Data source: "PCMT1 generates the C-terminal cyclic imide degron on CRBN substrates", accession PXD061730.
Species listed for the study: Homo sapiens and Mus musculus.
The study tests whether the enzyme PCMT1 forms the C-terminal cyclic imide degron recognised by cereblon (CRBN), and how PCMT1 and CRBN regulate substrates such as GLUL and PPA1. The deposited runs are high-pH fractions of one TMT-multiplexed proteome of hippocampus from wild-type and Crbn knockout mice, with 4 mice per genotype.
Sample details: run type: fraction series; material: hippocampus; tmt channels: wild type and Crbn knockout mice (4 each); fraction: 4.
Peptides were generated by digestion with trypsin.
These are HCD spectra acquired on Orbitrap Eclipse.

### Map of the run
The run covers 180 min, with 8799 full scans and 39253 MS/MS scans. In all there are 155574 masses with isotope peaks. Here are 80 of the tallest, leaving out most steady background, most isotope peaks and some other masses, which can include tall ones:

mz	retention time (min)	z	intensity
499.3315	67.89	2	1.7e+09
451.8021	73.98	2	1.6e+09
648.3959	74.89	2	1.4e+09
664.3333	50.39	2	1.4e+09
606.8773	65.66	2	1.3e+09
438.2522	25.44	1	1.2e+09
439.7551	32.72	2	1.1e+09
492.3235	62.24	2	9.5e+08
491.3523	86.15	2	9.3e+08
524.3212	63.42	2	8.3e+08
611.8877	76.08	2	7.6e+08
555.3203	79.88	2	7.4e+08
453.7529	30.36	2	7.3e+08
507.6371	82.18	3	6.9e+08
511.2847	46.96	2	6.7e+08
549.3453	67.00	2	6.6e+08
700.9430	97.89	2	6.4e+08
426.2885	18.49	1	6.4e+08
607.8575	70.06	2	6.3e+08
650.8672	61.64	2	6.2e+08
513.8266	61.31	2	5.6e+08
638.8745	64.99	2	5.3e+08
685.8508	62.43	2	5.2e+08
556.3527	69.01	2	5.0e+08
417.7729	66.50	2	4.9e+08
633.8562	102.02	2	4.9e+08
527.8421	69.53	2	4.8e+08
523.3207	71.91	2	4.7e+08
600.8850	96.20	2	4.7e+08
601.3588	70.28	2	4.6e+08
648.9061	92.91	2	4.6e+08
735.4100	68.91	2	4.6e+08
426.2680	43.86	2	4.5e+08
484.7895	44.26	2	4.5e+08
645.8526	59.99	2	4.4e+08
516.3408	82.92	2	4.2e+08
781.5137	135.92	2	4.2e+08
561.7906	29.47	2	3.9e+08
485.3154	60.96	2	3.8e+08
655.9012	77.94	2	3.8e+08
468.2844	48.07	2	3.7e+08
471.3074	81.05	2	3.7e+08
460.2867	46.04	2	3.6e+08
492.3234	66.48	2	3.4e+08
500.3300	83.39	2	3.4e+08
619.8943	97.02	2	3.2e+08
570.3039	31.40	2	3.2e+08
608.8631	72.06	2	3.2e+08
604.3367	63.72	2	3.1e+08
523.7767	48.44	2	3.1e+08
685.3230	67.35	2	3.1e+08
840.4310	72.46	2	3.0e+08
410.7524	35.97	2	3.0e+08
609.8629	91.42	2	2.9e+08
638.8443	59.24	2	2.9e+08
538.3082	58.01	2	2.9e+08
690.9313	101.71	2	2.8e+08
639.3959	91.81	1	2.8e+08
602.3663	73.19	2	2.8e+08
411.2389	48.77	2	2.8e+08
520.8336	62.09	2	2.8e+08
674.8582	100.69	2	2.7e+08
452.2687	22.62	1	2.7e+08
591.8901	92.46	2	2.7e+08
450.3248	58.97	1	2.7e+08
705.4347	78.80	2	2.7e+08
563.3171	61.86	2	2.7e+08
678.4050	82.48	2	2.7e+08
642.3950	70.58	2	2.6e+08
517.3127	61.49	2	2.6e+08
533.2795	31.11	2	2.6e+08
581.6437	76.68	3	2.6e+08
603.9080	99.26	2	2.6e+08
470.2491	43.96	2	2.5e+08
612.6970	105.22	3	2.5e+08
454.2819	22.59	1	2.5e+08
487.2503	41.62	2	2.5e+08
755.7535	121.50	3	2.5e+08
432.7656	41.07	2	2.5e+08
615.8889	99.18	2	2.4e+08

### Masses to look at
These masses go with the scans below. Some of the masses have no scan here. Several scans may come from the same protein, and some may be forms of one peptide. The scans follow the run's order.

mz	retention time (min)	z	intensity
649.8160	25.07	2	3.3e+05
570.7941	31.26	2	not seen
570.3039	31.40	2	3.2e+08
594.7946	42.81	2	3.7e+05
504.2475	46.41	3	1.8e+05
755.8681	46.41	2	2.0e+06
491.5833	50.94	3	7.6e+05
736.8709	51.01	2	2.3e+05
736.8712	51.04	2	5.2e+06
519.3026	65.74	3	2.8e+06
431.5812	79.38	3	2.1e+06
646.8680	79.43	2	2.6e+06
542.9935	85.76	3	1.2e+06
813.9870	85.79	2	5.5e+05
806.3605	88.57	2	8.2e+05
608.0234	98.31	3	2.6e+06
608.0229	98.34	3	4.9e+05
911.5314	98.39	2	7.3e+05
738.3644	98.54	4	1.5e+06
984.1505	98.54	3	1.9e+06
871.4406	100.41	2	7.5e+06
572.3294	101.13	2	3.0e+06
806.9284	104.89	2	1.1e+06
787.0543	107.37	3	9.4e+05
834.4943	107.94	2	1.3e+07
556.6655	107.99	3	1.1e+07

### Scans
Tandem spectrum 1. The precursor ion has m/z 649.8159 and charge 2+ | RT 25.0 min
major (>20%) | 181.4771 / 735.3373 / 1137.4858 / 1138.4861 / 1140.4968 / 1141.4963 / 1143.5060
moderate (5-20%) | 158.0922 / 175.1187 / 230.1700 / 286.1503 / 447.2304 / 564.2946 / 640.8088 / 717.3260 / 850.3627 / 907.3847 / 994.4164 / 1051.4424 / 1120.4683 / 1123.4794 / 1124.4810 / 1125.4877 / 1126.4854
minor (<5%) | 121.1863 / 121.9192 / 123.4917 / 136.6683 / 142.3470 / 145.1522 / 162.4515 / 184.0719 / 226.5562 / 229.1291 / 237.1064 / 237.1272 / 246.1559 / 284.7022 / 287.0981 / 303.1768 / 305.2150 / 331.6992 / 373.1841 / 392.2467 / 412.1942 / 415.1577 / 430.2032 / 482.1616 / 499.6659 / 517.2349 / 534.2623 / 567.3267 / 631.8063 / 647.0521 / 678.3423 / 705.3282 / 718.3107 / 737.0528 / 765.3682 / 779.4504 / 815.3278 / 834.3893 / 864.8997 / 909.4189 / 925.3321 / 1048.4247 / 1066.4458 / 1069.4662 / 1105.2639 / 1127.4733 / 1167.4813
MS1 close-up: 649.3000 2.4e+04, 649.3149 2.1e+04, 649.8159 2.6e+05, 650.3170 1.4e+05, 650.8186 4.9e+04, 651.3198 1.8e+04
Interpretation: [+304.2071]-SGDGGSSGSGAR [secure, 99%]
From: Protein CDV3 (Cdv3, Q4VAA2)
Explained peaks: 158.0922 y1-NH3, 175.1187 y1, 229.1291 y2-NH3, 246.1559 y2, 286.1503 y3-NH3, 287.0981 int GDGG, 303.1768 y3, 305.2150 whole tag, 373.1841 y4-NH3, 392.2467 b1, 430.2032 y5-NH3, 447.2304 y5, 517.2349 y6-NH3, 534.2623 y6, 564.2946 b3, 640.8088 precursor-H2O++, 678.3423 b5, 717.3260 y9-H2O, 718.3107 y9-NH3, 735.3373 y9, 765.3682 b6, 834.3893 b7-H2O, 850.3627 y10, 907.3847 y11, 909.4189 b8

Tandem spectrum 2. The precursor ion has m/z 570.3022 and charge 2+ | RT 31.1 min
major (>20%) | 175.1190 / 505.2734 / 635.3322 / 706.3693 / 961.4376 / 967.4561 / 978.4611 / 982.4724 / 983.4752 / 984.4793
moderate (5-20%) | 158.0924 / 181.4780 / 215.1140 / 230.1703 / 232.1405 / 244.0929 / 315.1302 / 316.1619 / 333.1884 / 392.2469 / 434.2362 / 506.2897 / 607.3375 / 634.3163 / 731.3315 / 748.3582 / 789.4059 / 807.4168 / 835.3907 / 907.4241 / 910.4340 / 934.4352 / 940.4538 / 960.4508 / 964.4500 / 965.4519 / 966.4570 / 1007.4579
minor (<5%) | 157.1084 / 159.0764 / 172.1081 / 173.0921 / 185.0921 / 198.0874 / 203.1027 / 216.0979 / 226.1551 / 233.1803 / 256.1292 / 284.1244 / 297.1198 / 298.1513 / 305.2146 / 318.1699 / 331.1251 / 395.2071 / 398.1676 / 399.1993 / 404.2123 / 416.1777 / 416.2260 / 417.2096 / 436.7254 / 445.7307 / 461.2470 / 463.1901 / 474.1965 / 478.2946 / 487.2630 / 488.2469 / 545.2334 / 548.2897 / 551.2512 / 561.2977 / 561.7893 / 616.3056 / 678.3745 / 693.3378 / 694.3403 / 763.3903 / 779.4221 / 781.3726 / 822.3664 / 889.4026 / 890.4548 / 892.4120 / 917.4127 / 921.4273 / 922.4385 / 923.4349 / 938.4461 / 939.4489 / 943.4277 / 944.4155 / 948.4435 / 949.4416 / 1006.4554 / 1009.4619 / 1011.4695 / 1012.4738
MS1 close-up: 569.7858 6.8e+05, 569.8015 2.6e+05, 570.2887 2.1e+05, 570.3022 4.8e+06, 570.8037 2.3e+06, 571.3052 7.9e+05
Interpretation: [+304.2071]-SNEATTGR [secure, 99%]
From: Limbic system-associated membrane protein (Lsamp, Q8BLK3)
Explained peaks: 157.1084 y1-H2O, 158.0924 y1-NH3, 175.1190 y1, 215.1140 y2-NH3, 232.1405 y2, 297.1198 int NEA-H2O, 305.2146 whole tag, 315.1302 int NEA, 316.1619 y3-NH3, 333.1884 y3, 392.2469 b1, 416.1777 int NEAT, 416.2260 y4-H2O, 417.2096 y4-NH3, 434.2362 y4, 478.2946 a2, 487.2630 y5-H2O, 488.2469 y5-NH3, 505.2734 y5, 506.2897 b2, 561.2977 precursor-H2O++, 561.7893 precursor-NH3++, 607.3375 a3, 616.3056 y6-H2O, 634.3163 y6, 635.3322 b3, 678.3745 a4, 706.3693 b4, 731.3315 y7-NH3, 748.3582 y7, 779.4221 a5, 789.4059 b5-H2O, 807.4168 b5, 890.4548 b6-H2O

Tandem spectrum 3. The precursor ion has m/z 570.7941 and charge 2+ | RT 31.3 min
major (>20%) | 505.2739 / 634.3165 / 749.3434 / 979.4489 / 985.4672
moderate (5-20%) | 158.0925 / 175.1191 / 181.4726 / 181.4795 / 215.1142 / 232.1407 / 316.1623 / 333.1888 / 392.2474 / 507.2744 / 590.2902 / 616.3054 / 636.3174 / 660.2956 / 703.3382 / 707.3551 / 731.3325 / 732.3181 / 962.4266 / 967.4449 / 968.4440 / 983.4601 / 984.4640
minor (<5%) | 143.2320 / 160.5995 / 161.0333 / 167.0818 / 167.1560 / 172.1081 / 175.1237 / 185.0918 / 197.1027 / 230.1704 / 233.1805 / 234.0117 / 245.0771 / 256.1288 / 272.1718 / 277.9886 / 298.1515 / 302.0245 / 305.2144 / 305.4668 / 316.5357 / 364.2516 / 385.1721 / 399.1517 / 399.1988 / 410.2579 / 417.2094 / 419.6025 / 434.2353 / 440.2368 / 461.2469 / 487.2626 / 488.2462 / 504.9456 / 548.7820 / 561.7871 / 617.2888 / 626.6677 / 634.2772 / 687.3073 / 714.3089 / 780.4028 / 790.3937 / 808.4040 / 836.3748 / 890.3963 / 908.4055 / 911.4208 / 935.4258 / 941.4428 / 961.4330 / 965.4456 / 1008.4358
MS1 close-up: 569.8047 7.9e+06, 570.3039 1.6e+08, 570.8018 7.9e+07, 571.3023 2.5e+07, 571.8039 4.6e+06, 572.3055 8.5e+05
Compared with scan 2, this peptide measures about 0.98 Da heavier. Shared peaks include that scan's b1, y1, y2, y3, y4, y5 and y6. Shifted by that mass: scan 2's b2 to 507.2744, b3 to 636.3174, b4 to 707.3551, b5 to 808.4040, y7 to 749.3434.
Interpretation: [+304.2071]-SN[+0.9840]EATTGR [secure, 99%]
From: Limbic system-associated membrane protein (Lsamp, Q8BLK3)
Explained peaks: 158.0925 y1-NH3, 175.1191 y1, 215.1142 y2-NH3, 232.1407 y2, 245.0771 int N[+0.9840]E, 305.2144 whole tag, 316.1623 y3-NH3, 333.1888 y3, 364.2516 a1, 392.2474 b1, 417.2094 y4-NH3, 434.2353 y4, 487.2626 y5-H2O, 488.2462 y5-NH3, 505.2739 y5, 507.2744 b2, 561.7871 precursor-H2O++, 616.3054 y6-H2O, 617.2888 y6-NH3, 634.3165 y6, 636.3174 b3, 707.3551 b4, 731.3325 y7-H2O, 732.3181 y7-NH3, 749.3434 y7, 780.4028 a5, 790.3937 b5-H2O, 808.4040 b5

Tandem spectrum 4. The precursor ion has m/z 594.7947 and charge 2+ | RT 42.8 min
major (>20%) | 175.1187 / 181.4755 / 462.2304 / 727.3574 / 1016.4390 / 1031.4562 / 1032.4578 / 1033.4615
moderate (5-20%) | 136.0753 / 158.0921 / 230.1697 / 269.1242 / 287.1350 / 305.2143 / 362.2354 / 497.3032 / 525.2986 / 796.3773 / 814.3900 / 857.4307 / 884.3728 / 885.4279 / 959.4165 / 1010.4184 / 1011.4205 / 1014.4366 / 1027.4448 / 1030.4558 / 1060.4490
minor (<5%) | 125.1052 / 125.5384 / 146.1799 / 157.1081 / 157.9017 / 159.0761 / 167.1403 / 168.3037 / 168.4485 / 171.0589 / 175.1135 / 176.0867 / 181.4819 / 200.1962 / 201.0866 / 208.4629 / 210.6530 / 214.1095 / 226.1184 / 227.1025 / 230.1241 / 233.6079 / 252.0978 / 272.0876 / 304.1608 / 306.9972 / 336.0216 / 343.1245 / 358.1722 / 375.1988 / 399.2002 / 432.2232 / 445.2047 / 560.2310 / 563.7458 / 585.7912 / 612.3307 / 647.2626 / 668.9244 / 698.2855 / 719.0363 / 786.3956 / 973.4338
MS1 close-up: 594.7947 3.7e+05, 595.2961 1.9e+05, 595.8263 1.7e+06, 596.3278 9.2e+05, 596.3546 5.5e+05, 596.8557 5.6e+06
Interpretation: [+304.2071]-GYSDSAER [secure, 99%]
From: 3',5'-cyclic-AMP phosphodiesterase 4A (Pde4a, O89084)
Explained peaks: 136.0753 immonium Y, 157.1081 y1-H2O, 158.0921 y1-NH3, 159.0761 int SA, 175.1187 y1, 201.0866 int AE, 287.1350 y2-NH3, 304.1608 y2, 305.2143 whole tag, 358.1722 y3-NH3, 362.2354 b1, 375.1988 y3, 445.2047 y4-NH3, 462.2304 y4, 497.3032 a2, 525.2986 b2, 560.2310 y5-NH3, 585.7912 precursor-H2O++, 612.3307 b3, 647.2626 y6-NH3, 727.3574 b4, 786.3956 a5, 796.3773 b5-H2O, 814.3900 b5, 857.4307 a6, 885.4279 b6

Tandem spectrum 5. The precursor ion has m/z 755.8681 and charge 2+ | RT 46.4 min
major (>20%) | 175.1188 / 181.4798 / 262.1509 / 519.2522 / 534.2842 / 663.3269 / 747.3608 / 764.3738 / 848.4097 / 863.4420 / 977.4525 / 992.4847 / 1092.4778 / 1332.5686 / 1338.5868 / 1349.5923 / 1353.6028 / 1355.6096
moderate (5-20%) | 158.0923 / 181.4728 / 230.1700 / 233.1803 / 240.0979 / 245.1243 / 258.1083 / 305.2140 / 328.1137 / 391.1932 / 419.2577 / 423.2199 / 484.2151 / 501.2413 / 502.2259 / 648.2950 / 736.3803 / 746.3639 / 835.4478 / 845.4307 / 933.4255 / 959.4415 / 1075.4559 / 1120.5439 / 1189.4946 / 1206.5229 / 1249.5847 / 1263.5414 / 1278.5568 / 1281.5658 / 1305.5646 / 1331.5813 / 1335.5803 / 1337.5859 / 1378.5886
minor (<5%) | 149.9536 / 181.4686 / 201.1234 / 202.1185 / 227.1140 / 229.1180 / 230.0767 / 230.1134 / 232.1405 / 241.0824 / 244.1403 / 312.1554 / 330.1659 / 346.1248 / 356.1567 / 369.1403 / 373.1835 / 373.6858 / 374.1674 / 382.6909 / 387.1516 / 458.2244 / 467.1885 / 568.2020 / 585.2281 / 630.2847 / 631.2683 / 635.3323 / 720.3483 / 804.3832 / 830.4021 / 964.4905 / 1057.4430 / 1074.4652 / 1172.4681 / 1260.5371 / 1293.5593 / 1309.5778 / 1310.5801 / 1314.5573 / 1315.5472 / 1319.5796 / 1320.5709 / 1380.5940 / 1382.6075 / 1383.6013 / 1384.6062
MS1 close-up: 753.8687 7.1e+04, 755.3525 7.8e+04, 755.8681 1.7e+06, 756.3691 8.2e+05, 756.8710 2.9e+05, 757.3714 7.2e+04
Interpretation: [+304.2071]-NDETVEQESR [secure, 99%]
From: G-protein coupled receptor-associated sorting protein 2 (Gprasp2, Q8BUY8)
Explained peaks: 158.0923 y1-NH3, 175.1188 y1, 201.1234 int TV, 229.1180 int VE, 230.1134 int EQ-CO, 240.0979 int EQ-H2O, 244.1403 y2-H2O, 245.1243 y2-NH3, 258.1083 int EQ, 262.1509 y2, 305.2140 whole tag, 312.1554 int ETV-H2O, 328.1137 int DET-H2O, 330.1659 int ETV, 346.1248 int DET, 369.1403 int EQE-H2O, 373.1835 y3-H2O, 374.1674 y3-NH3, 387.1516 int EQE, 391.1932 y3, 419.2577 b1, 458.2244 int TVEQ, 501.2413 y4-H2O, 502.2259 y4-NH3, 519.2522 y4, 534.2842 b2, 630.2847 y5-H2O, 631.2683 y5-NH3, 635.3323 a3, 648.2950 y5, 663.3269 b3, 736.3803 a4, 746.3639 b4-H2O, 747.3608 y6, 764.3738 b4, 830.4021 y7-H2O, 835.4478 a5, 845.4307 b5-H2O, 848.4097 y7, 863.4420 b5, 959.4415 y8-H2O, 964.4905 a6, 977.4525 y8, 992.4847 b6, 1074.4652 y9-H2O, 1075.4559 y9-NH3, 1092.4778 y9, 1120.5439 b7, 1249.5847 b8, 1319.5796 b9-NH3

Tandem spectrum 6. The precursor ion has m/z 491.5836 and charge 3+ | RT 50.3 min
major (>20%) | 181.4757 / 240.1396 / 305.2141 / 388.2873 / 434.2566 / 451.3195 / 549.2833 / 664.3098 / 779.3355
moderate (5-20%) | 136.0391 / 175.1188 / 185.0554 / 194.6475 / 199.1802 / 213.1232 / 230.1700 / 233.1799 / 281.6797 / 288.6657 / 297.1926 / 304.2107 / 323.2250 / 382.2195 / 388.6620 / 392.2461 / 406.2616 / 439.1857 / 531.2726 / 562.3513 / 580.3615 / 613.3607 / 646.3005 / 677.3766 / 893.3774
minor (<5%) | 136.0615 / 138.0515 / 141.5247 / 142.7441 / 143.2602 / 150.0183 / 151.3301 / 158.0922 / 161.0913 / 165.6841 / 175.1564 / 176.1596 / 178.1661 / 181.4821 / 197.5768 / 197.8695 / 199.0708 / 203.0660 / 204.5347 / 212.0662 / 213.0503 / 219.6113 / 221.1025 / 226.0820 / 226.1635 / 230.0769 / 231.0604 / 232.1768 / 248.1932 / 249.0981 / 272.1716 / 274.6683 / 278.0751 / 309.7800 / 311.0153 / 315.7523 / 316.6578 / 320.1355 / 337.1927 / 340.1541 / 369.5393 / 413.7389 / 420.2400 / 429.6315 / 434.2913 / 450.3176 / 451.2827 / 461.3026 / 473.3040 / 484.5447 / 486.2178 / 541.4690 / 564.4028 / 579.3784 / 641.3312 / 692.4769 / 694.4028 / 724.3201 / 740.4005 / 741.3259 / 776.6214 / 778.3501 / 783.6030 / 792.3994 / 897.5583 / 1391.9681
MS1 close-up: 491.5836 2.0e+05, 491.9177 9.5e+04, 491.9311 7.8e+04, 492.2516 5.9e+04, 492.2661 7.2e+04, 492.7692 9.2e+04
Interpretation: [+304.2071]-EDDDNEK[+304.2071] [secure, 98%]
From: Protein CDV3 (Cdv3, Q4VAA2)
Explained peaks: 226.1635 y1++, 281.6797 y2-H2O++, 305.2141 whole tag, 406.2616 a1, 434.2566 b1, 434.2913 y1-NH3, 451.3195 y1, 531.2726 b2-H2O, 549.2833 b2, 562.3513 y2-H2O, 580.3615 y2, 646.3005 b3-H2O, 664.3098 b3, 677.3766 y3-NH3, 694.4028 y3, 779.3355 b4, 792.3994 y4-NH3, 893.3774 b5

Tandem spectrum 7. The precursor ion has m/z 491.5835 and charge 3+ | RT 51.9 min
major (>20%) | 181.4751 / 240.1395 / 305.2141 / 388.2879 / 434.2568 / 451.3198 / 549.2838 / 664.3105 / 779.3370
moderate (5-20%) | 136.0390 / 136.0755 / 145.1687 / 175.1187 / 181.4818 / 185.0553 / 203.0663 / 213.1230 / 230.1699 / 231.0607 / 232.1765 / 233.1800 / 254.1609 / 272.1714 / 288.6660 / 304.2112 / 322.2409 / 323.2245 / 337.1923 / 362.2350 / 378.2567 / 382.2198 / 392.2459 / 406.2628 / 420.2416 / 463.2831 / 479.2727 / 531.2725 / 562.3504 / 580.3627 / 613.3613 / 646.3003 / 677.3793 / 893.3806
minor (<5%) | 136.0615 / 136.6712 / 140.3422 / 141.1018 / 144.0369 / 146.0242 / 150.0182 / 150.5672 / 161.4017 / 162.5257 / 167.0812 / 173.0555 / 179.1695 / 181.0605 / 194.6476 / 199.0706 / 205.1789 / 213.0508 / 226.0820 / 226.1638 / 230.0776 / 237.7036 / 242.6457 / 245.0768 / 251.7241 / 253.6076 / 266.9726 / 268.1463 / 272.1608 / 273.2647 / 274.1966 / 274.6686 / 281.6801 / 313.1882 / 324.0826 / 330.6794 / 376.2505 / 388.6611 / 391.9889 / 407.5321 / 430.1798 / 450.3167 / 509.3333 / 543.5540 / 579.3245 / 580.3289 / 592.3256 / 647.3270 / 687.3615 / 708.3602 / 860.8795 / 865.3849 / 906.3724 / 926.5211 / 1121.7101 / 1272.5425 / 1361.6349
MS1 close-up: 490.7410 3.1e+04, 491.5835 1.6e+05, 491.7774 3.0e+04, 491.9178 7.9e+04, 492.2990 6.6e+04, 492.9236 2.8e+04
The same precursor as scan 6, but 2 min later. The peaks in common include that scan's b1, b2, b3, b4, b5, y1, y1++ and y2.
Interpretation: [+304.2071]-EDDDNEK[+304.2071] [secure, 98%]
From: Protein CDV3 (Cdv3, Q4VAA2)
Explained peaks: 226.1638 y1++, 281.6801 y2-H2O++, 305.2141 whole tag, 406.2628 a1, 434.2568 b1, 451.3198 y1, 531.2725 b2-H2O, 549.2838 b2, 562.3504 y2-H2O, 580.3627 y2, 646.3003 b3-H2O, 664.3105 b3, 677.3793 y3-NH3, 779.3370 b4, 865.3849 a5, 893.3806 b5

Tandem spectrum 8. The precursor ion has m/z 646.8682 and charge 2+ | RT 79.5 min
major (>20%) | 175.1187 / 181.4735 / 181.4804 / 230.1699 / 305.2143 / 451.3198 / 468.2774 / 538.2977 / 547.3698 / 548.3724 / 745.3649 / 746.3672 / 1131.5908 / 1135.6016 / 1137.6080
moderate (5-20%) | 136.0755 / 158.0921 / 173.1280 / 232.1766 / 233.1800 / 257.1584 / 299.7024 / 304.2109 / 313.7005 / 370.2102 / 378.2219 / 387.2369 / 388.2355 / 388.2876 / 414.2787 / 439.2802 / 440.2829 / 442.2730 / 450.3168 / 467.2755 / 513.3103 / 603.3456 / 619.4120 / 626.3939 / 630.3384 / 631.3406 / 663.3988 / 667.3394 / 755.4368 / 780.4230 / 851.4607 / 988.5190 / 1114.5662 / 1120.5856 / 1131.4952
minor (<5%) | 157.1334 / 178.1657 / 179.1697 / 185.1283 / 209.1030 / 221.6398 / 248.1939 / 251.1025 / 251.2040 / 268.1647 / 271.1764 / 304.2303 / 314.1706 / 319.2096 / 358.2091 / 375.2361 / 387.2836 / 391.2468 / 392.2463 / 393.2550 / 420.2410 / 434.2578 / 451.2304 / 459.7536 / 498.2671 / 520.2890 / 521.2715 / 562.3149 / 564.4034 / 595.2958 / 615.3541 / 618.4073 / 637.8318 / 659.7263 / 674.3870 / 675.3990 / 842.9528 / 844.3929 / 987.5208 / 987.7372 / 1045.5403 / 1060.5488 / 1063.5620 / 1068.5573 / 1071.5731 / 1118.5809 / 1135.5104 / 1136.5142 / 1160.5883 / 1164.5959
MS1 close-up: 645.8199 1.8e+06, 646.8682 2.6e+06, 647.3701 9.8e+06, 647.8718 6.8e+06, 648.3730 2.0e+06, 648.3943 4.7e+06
Interpretation: [+304.2071]-HALEYSLR [secure, 99%]
From: Limbic system-associated membrane protein (Lsamp, Q8BLK3)
Explained peaks: 136.0755 immonium Y, 158.0921 y1-NH3, 175.1187 y1, 271.1764 y2-NH3, 305.2143 whole tag, 358.2091 y3-NH3, 375.2361 y3, 378.2219 b4++, 414.2787 a1, 442.2730 b1, 459.7536 b5++, 513.3103 b2, 520.2890 y4-H2O, 521.2715 y4-NH3, 538.2977 y4, 626.3939 b3, 667.3394 y5, 755.4368 b4, 780.4230 y6, 851.4607 y7, 987.5208 b6-H2O

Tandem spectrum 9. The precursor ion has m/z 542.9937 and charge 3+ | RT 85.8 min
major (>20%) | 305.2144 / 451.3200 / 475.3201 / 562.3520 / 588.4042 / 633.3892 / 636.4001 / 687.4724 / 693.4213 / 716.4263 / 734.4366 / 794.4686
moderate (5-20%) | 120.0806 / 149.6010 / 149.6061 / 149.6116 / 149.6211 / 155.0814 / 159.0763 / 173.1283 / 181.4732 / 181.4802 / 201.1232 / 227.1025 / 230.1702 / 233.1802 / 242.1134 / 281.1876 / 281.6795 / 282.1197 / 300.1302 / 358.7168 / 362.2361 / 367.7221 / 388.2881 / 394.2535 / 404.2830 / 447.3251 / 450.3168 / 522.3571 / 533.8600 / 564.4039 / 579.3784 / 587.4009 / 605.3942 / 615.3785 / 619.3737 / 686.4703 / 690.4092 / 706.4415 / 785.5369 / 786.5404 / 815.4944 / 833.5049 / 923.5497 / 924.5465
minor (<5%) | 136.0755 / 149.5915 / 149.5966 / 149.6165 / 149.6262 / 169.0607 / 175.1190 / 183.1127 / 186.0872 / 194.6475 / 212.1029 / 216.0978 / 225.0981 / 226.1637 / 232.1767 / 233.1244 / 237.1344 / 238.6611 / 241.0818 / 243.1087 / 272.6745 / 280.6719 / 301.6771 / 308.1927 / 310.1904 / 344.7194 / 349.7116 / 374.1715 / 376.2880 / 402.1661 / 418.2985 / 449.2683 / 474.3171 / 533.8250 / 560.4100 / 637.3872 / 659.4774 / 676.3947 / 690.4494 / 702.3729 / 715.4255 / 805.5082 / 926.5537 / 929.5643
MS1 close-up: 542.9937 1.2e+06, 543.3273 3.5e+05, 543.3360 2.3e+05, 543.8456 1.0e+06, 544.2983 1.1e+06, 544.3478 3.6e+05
Interpretation: [+304.2071]-GLSATVTGGQK[+304.2071] [secure, 99%]
From: Myelin proteolipid protein (Plp1, P60202)
Explained peaks: 159.0763 int SA, 173.1283 int LS-CO, 183.1127 int LS-H2O, 186.0872 int GQ, 201.1232 int LS, 216.0978 int TGG, 226.1637 y1++, 243.1087 int GGQ, 281.6795 y2-NH3++, 305.2144 whole tag, 310.1904 y3-NH3++, 362.2361 b1, 447.3251 a2, 451.3200 y1, 475.3201 b2, 562.3520 b3, 579.3784 y2, 605.3942 a4, 615.3785 b4-H2O, 619.3737 y3-NH3, 633.3892 b4, 636.4001 y3, 676.3947 y4-NH3, 693.4213 y4, 706.4415 a5, 716.4263 b5-H2O, 734.4366 b5, 794.4686 y5, 805.5082 a6, 815.4944 b6-H2O, 833.5049 b6

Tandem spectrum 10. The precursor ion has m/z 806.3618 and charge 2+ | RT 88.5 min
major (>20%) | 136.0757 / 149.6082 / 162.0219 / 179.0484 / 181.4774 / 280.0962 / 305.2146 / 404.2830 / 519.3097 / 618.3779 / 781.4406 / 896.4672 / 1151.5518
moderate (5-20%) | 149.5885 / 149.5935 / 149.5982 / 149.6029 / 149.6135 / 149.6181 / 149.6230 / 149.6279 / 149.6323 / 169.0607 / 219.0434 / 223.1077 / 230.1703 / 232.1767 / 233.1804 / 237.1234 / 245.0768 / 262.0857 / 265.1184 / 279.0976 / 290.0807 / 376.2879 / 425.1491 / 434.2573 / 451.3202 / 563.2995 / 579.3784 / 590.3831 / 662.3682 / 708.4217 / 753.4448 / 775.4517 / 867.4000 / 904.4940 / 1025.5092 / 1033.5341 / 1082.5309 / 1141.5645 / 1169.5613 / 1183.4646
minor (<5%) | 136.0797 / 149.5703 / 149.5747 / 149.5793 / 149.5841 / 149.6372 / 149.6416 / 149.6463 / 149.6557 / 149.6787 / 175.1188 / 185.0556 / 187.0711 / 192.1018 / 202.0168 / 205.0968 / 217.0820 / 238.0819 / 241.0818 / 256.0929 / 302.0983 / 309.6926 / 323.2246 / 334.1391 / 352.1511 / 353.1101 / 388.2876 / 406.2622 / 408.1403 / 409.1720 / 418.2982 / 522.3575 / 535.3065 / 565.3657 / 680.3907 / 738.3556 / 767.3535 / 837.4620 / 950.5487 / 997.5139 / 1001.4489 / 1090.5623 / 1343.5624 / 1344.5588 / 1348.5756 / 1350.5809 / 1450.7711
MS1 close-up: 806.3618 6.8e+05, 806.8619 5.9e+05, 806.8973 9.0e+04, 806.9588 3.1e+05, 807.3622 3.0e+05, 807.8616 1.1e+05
Interpretation: [+304.2071]-VDVYDEGSYTC[+57.0215] [secure, 99%]
From: Limbic system-associated membrane protein (Lsamp, Q8BLK3)
Explained peaks: 136.0757 immonium Y, 169.0607 int EG-H2O, 179.0484 y1, 187.0711 int EG, 217.0820 int DE-CO, 237.1234 int YT-CO, 245.0768 int DE, 262.0857 y2-H2O, 265.1184 int YT, 279.0976 int YD, 280.0962 y2, 302.0983 int DEG, 305.2146 whole tag, 334.1391 int SYT-H2O, 352.1511 int SYT, 376.2879 a1, 404.2830 b1, 408.1403 int YDE, 409.1720 int GSYT, 425.1491 y3-H2O, 519.3097 b2, 590.3831 a3, 618.3779 b3, 753.4448 a4, 781.4406 b4, 896.4672 b5, 997.5139 a6, 1025.5092 b6, 1082.5309 b7, 1141.5645 a8, 1151.5518 b8-H2O, 1169.5613 b8

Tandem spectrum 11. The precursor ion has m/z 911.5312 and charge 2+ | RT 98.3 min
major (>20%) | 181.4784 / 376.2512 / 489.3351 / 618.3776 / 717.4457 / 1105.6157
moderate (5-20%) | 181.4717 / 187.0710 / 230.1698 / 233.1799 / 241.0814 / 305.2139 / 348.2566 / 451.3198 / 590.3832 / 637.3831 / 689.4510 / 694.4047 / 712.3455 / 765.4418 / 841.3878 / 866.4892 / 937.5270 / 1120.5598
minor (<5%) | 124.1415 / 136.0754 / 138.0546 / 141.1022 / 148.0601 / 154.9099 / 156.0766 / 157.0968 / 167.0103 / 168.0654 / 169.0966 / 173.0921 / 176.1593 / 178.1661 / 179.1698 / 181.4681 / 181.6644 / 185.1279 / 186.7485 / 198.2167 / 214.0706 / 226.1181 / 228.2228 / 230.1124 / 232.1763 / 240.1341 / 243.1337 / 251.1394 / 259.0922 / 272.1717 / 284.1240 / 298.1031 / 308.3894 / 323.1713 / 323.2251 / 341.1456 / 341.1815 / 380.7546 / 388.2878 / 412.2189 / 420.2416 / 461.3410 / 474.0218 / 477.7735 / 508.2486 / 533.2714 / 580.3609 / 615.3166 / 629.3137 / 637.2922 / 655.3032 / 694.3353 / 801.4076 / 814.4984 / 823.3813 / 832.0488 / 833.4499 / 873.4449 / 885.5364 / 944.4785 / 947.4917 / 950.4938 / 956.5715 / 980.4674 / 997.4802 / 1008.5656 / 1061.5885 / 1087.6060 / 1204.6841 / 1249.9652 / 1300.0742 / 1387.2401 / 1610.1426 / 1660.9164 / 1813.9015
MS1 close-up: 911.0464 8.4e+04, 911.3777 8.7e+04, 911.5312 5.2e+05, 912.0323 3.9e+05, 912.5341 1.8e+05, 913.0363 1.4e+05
Interpretation: [+304.2071]-ALEVPAATAGGEK[+304.2071] [secure, 99%]
From: Lethal(2) giant larvae protein homolog 1 (Llgl1, Q80Y17)
Explained peaks: 141.1022 int PA-CO, 169.0966 int PA, 173.0921 int AT, 187.0710 int GE, 230.1124 int TAG, 240.1341 int PAA, 243.1337 int LE, 305.2139 whole tag, 341.1815 int PAAT, 348.2566 a1, 376.2512 b1, 412.2189 int PAATA, 451.3198 y1, 461.3410 a2, 489.3351 b2, 580.3609 y2, 590.3832 a3, 618.3776 b3, 637.3831 y3, 689.4510 a4, 694.4047 y4, 717.4457 b4, 765.4418 y5, 814.4984 b5, 866.4892 y6, 885.5364 b6, 937.5270 y7, 956.5715 b7, 1008.5656 y8, 1087.6060 y9-H2O, 1105.6157 y9, 1204.6841 y10

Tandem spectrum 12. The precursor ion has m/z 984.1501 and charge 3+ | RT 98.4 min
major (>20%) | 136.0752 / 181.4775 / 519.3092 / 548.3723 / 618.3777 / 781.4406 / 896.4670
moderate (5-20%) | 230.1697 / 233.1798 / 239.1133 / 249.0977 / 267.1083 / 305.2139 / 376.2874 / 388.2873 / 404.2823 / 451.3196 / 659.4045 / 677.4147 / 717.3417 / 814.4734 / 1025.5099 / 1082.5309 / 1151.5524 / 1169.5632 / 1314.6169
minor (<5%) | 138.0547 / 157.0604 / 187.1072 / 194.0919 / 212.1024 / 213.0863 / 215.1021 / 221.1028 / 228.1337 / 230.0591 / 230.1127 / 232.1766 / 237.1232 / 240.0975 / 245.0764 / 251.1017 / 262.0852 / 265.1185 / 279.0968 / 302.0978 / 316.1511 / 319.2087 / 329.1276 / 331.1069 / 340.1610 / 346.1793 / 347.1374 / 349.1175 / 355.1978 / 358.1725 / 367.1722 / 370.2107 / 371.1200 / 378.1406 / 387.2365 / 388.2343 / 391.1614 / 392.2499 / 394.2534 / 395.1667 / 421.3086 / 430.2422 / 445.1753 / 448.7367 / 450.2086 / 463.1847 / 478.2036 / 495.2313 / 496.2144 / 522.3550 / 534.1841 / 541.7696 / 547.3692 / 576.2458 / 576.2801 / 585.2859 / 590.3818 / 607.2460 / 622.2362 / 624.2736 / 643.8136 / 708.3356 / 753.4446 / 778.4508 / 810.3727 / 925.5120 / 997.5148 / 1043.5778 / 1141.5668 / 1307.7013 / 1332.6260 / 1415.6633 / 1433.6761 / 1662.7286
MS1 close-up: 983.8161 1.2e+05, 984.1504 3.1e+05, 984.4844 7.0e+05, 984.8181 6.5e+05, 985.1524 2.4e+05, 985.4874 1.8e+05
Compared with scan 10, the neutral mass is about 1338.72 Da heavier. Recurring here: scan 10's b1, b2, b3, b4, b5, b6, b7 and b8.
Interpretation: [+304.2071]-VDVYDEGSYTC[+57.0215]SVQTQHEPK[+304.2071] [secure, 99%]
From: Limbic system-associated membrane protein (Lsamp, Q8BLK3)
Explained peaks: 136.0752 immonium Y, 187.1072 int SV, 212.1024 int QT-H2O, 215.1021 int DV, 228.1337 int VQ, 230.1127 int QT, 237.1232 int YT-CO, 239.1133 int HE-CO, 245.0764 int DE, 249.0977 int HE-H2O, 251.1017 int SY, 262.0852 int TC[+57.0215], 265.1185 int YT, 267.1083 int HE, 279.0968 int YD, 302.0978 int DEG, 305.2139 whole tag, 329.1276 int C[+57.0215]SV-H2O, 331.1069 int TC[+57.0215]S-H2O, 340.1610 int QTQ-H2O, 347.1374 int C[+57.0215]SV, 349.1175 int TC[+57.0215]S, 358.1725 int QTQ, 367.1722 int TQH, 376.2874 a1, 395.1667 int QHE, 404.2823 b1, 451.3196 y1, 495.2313 int QTQH, 496.2144 int TQHE, 519.3092 b2, 548.3723 y2, 590.3818 a3, 618.3777 b3, 659.4045 y3-H2O, 677.4147 y3, 753.4446 a4, 781.4406 b4, 814.4734 y4, 896.4670 b5, 925.5120 y5-NH3, 997.5148 a6, 1025.5099 b6, 1043.5778 y6, 1082.5309 b7, 1141.5668 a8, 1151.5524 b8-H2O, 1169.5632 b8, 1314.6169 b9-H2O, 1332.6260 b9, 1415.6633 b10-H2O, 1433.6761 b10, 1662.7286 b12-H2O

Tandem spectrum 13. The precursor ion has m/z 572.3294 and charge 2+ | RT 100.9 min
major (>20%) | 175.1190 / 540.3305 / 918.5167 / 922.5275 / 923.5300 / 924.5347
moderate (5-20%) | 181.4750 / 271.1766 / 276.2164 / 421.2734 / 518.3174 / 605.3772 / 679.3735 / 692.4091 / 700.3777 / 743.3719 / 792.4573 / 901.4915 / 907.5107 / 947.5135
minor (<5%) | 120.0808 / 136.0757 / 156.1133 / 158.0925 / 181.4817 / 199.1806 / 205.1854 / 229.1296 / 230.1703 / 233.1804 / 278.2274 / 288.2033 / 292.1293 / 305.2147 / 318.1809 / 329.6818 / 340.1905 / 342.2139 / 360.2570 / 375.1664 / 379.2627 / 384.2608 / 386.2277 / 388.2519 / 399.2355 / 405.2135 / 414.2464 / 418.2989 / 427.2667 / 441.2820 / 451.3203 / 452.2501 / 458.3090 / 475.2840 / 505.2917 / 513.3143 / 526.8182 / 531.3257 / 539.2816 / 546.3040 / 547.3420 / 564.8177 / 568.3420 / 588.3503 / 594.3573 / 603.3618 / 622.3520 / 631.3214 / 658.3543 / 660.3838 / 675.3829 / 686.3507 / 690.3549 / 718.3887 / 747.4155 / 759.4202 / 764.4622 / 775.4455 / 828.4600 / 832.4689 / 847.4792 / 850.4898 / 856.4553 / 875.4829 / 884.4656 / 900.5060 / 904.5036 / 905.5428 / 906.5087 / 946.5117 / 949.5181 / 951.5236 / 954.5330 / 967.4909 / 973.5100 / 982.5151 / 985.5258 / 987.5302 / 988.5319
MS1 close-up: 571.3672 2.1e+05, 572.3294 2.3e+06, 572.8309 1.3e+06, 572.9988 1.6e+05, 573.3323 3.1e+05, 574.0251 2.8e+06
Interpretation: [+304.2071]-M[+15.9949]SFGLLR [secure, 99%]
From: Essential MCU regulator, mitochondrial (Smdt1, Q9DB10)
Explained peaks: 120.0808 immonium F, 158.0925 y1-NH3, 175.1190 y1, 271.1766 y2-NH3, 288.2033 y2, 305.2147 whole tag, 384.2608 y3-NH3, 441.2820 y4-NH3, 452.2501 b1, 458.3090 y4, 475.2840 b2-CH4SO, 539.2816 b2, 540.3305 precursor-CH4SO++, 588.3503 y5-NH3, 605.3772 y5, 622.3520 b3-CH4SO, 658.3543 a3, 675.3829 y6-NH3, 679.3735 b4-CH4SO, 686.3507 b3, 692.4091 y6, 743.3719 b4, 792.4573 b5-CH4SO, 828.4600 a5, 856.4553 b5, 905.5428 b6-CH4SO, 951.5236 b6-H2O

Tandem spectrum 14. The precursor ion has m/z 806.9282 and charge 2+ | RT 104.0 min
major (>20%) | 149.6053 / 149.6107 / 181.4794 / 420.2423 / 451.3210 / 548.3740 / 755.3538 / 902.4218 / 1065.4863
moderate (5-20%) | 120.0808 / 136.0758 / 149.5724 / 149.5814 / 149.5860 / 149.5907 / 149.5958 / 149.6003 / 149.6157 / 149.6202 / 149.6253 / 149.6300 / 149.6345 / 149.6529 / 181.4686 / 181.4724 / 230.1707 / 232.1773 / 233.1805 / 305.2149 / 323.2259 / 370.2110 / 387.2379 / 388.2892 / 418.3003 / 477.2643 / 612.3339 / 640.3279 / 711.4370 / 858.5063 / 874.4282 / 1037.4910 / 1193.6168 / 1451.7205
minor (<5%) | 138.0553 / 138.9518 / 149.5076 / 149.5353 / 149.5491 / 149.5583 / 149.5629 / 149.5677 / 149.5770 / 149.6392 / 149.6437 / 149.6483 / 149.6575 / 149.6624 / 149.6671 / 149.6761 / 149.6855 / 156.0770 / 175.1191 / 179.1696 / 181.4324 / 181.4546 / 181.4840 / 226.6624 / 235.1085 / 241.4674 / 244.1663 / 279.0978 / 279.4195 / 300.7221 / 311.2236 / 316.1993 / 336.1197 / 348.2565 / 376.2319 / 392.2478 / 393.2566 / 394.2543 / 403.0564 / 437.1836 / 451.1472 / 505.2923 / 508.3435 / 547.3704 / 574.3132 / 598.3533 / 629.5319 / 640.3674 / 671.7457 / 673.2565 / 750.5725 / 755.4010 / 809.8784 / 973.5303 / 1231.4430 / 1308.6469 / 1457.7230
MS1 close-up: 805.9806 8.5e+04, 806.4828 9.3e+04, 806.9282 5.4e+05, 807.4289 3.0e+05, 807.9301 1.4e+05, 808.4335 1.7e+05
Interpretation: [+304.2071]-N[+0.9840]GYDFYPK[+304.2071] [secure, 99%]
From: Tripeptidyl-peptidase 2 (Tpp2, Q64514)
Explained peaks: 120.0808 immonium F, 136.0758 immonium Y, 305.2149 whole tag, 336.1197 int GYD, 392.2478 a1, 420.2423 b1, 451.3210 y1, 477.2643 b2, 548.3740 y2, 612.3339 a3, 640.3279 b3, 711.4370 y3, 755.3538 b4, 858.5063 y4, 874.4282 a5, 902.4218 b5, 973.5303 y5, 1037.4910 a6, 1065.4863 b6, 1193.6168 y7

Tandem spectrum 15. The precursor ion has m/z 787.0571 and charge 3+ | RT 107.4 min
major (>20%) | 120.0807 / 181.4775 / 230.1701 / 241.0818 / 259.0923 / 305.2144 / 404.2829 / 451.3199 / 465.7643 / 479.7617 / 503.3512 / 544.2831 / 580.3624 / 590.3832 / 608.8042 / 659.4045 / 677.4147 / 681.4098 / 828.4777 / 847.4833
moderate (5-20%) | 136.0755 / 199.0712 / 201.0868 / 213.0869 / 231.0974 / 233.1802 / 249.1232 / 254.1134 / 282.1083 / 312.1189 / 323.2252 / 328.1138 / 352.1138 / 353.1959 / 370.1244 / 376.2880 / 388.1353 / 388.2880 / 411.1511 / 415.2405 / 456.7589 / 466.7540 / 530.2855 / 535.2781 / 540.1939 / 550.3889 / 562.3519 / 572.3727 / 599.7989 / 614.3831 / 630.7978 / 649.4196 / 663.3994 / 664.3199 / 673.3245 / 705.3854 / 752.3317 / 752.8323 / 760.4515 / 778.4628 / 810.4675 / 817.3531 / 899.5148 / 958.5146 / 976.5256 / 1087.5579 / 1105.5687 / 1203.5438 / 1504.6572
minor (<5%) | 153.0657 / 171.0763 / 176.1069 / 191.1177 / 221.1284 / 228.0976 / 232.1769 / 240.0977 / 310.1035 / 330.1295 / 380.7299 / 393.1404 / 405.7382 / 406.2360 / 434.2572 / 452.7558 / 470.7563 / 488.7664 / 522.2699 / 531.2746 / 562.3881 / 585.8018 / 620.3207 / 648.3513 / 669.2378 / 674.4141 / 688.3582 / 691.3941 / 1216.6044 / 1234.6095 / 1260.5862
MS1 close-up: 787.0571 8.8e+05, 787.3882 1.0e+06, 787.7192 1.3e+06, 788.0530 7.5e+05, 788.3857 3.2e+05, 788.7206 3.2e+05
Interpretation: [+304.2071]-REDYFEDEDEIYK[+304.2071] [probable, 90%]
From: G-protein coupled receptor-associated sorting protein 2 (Gprasp2, Q8BUY8)
Explained peaks: 120.0807 immonium F, 136.0755 immonium Y, 305.2144 whole tag, 353.1959 b3++, 451.3199 y1, 599.7989 y7-NH3++, 614.3831 y2, 664.3199 y8-NH3++, 688.3582 b3-NH3, 705.3854 b3, 752.3317 b9++

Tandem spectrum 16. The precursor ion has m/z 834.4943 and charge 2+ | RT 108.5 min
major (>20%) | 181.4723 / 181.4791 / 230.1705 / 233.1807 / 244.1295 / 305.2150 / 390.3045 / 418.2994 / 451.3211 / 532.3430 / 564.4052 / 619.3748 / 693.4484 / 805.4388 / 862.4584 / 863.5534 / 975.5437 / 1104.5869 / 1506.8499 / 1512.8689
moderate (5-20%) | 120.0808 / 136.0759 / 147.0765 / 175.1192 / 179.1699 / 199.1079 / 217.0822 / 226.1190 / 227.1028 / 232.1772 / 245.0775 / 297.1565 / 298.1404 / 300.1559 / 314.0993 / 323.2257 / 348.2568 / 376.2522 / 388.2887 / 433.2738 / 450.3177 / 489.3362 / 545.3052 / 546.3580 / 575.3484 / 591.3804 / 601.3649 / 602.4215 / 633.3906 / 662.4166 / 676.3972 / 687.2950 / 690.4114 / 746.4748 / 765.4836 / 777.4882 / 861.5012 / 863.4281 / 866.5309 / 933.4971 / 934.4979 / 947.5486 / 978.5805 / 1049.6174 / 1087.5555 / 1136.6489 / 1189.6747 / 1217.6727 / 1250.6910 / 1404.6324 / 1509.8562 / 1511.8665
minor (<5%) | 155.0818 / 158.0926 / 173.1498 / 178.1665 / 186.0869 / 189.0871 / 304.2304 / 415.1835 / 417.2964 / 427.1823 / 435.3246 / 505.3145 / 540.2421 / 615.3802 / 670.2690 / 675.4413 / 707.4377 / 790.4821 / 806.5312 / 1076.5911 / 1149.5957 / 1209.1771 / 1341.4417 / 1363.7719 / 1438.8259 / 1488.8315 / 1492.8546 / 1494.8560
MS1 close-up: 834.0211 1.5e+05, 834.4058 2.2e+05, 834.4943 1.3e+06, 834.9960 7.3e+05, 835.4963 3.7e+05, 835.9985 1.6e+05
Interpretation: [+304.2071]-INSAN[+0.9840]GLEIK[+304.2071] [secure, 99%]
From: Limbic system-associated membrane protein (Lsamp, Q8BLK3)
Explained peaks: 300.1559 int GLE, 305.2150 whole tag, 390.3045 a1, 415.1835 int N[+0.9840]GLE, 418.2994 b1, 451.3211 y1, 532.3430 b2, 564.4052 y2, 591.3804 a3, 601.3649 b3-H2O, 619.3748 b3, 662.4166 a4, 675.4413 y3-H2O, 690.4114 b4, 693.4484 y3, 805.4388 b5, 806.5312 y4, 862.4584 b6, 863.5534 y5, 947.5486 a7, 975.5437 b7, 978.5805 y6, 1049.6174 y7, 1076.5911 a8, 1087.5555 b8-NH3, 1104.5869 b8, 1136.6489 y8, 1189.6747 a9, 1217.6727 b9, 1250.6910 y9

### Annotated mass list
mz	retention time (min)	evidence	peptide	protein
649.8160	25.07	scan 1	[+304.2071]-SGDGGSSGSGAR	Cdv3
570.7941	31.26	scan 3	[+304.2071]-SN[+0.9840]EATTGR	Lsamp
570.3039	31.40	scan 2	[+304.2071]-SNEATTGR	Lsamp
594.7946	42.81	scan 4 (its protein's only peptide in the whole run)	[+304.2071]-GYSDSAER	Pde4a (rests on one peptide)
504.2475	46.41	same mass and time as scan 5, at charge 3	[+304.2071]-NDETVEQESR	Gprasp2
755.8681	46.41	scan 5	[+304.2071]-NDETVEQESR	Gprasp2
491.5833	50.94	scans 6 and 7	[+304.2071]-EDDDNEK[+304.2071]	Cdv3
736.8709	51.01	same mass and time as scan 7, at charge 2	[+304.2071]-EDDDNEK[+304.2071]	Cdv3
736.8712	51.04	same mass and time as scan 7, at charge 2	[+304.2071]-EDDDNEK[+304.2071]	Cdv3
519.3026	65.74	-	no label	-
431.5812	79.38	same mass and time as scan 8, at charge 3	[+304.2071]-HALEYSLR	Lsamp
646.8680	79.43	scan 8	[+304.2071]-HALEYSLR	Lsamp
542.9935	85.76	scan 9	[+304.2071]-GLSATVTGGQK[+304.2071]	Plp1
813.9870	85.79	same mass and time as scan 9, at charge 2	[+304.2071]-GLSATVTGGQK[+304.2071]	Plp1
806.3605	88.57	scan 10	[+304.2071]-VDVYDEGSYTC[+57.0215]	Lsamp
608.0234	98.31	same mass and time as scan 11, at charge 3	[+304.2071]-ALEVPAATAGGEK[+304.2071]	Llgl1
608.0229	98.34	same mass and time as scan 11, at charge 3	[+304.2071]-ALEVPAATAGGEK[+304.2071]	Llgl1
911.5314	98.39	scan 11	[+304.2071]-ALEVPAATAGGEK[+304.2071]	Llgl1
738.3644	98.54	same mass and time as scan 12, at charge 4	[+304.2071]-VDVYDEGSYTC[+57.0215]SVQTQHEPK[+304.2071]	Lsamp
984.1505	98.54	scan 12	[+304.2071]-VDVYDEGSYTC[+57.0215]SVQTQHEPK[+304.2071]	Lsamp
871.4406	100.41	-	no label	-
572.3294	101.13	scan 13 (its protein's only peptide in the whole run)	[+304.2071]-M[+15.9949]SFGLLR	Smdt1 (rests on one peptide)
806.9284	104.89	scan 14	[+304.2071]-N[+0.9840]GYDFYPK[+304.2071]	Tpp2
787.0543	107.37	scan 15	[+304.2071]-REDYFEDEDEIYK[+304.2071]	Gprasp2
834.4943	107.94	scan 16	[+304.2071]-INSAN[+0.9840]GLEIK[+304.2071]	Lsamp
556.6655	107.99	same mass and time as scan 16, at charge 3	[+304.2071]-INSAN[+0.9840]GLEIK[+304.2071]	Lsamp

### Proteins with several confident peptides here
- Scans 1, 6 and 7: 2 peptides of Protein CDV3 (Cdv3, Q4VAA2). These scans cover residues 70-81 and 134-140 of its 281 residues.
- Scans 2, 3, 8, 10, 12 and 16: 5 peptides of Limbic system-associated membrane protein (Lsamp, Q8BLK3). These scans cover residues 90-97, 101-120, 226-233 and 258-267 of its 341 residues.
- Scans 5 and 15: 2 peptides of G-protein coupled receptor-associated sorting protein 2 (Gprasp2, Q8BUY8). These scans cover residues 315-327 and 362-371 of its 826 residues.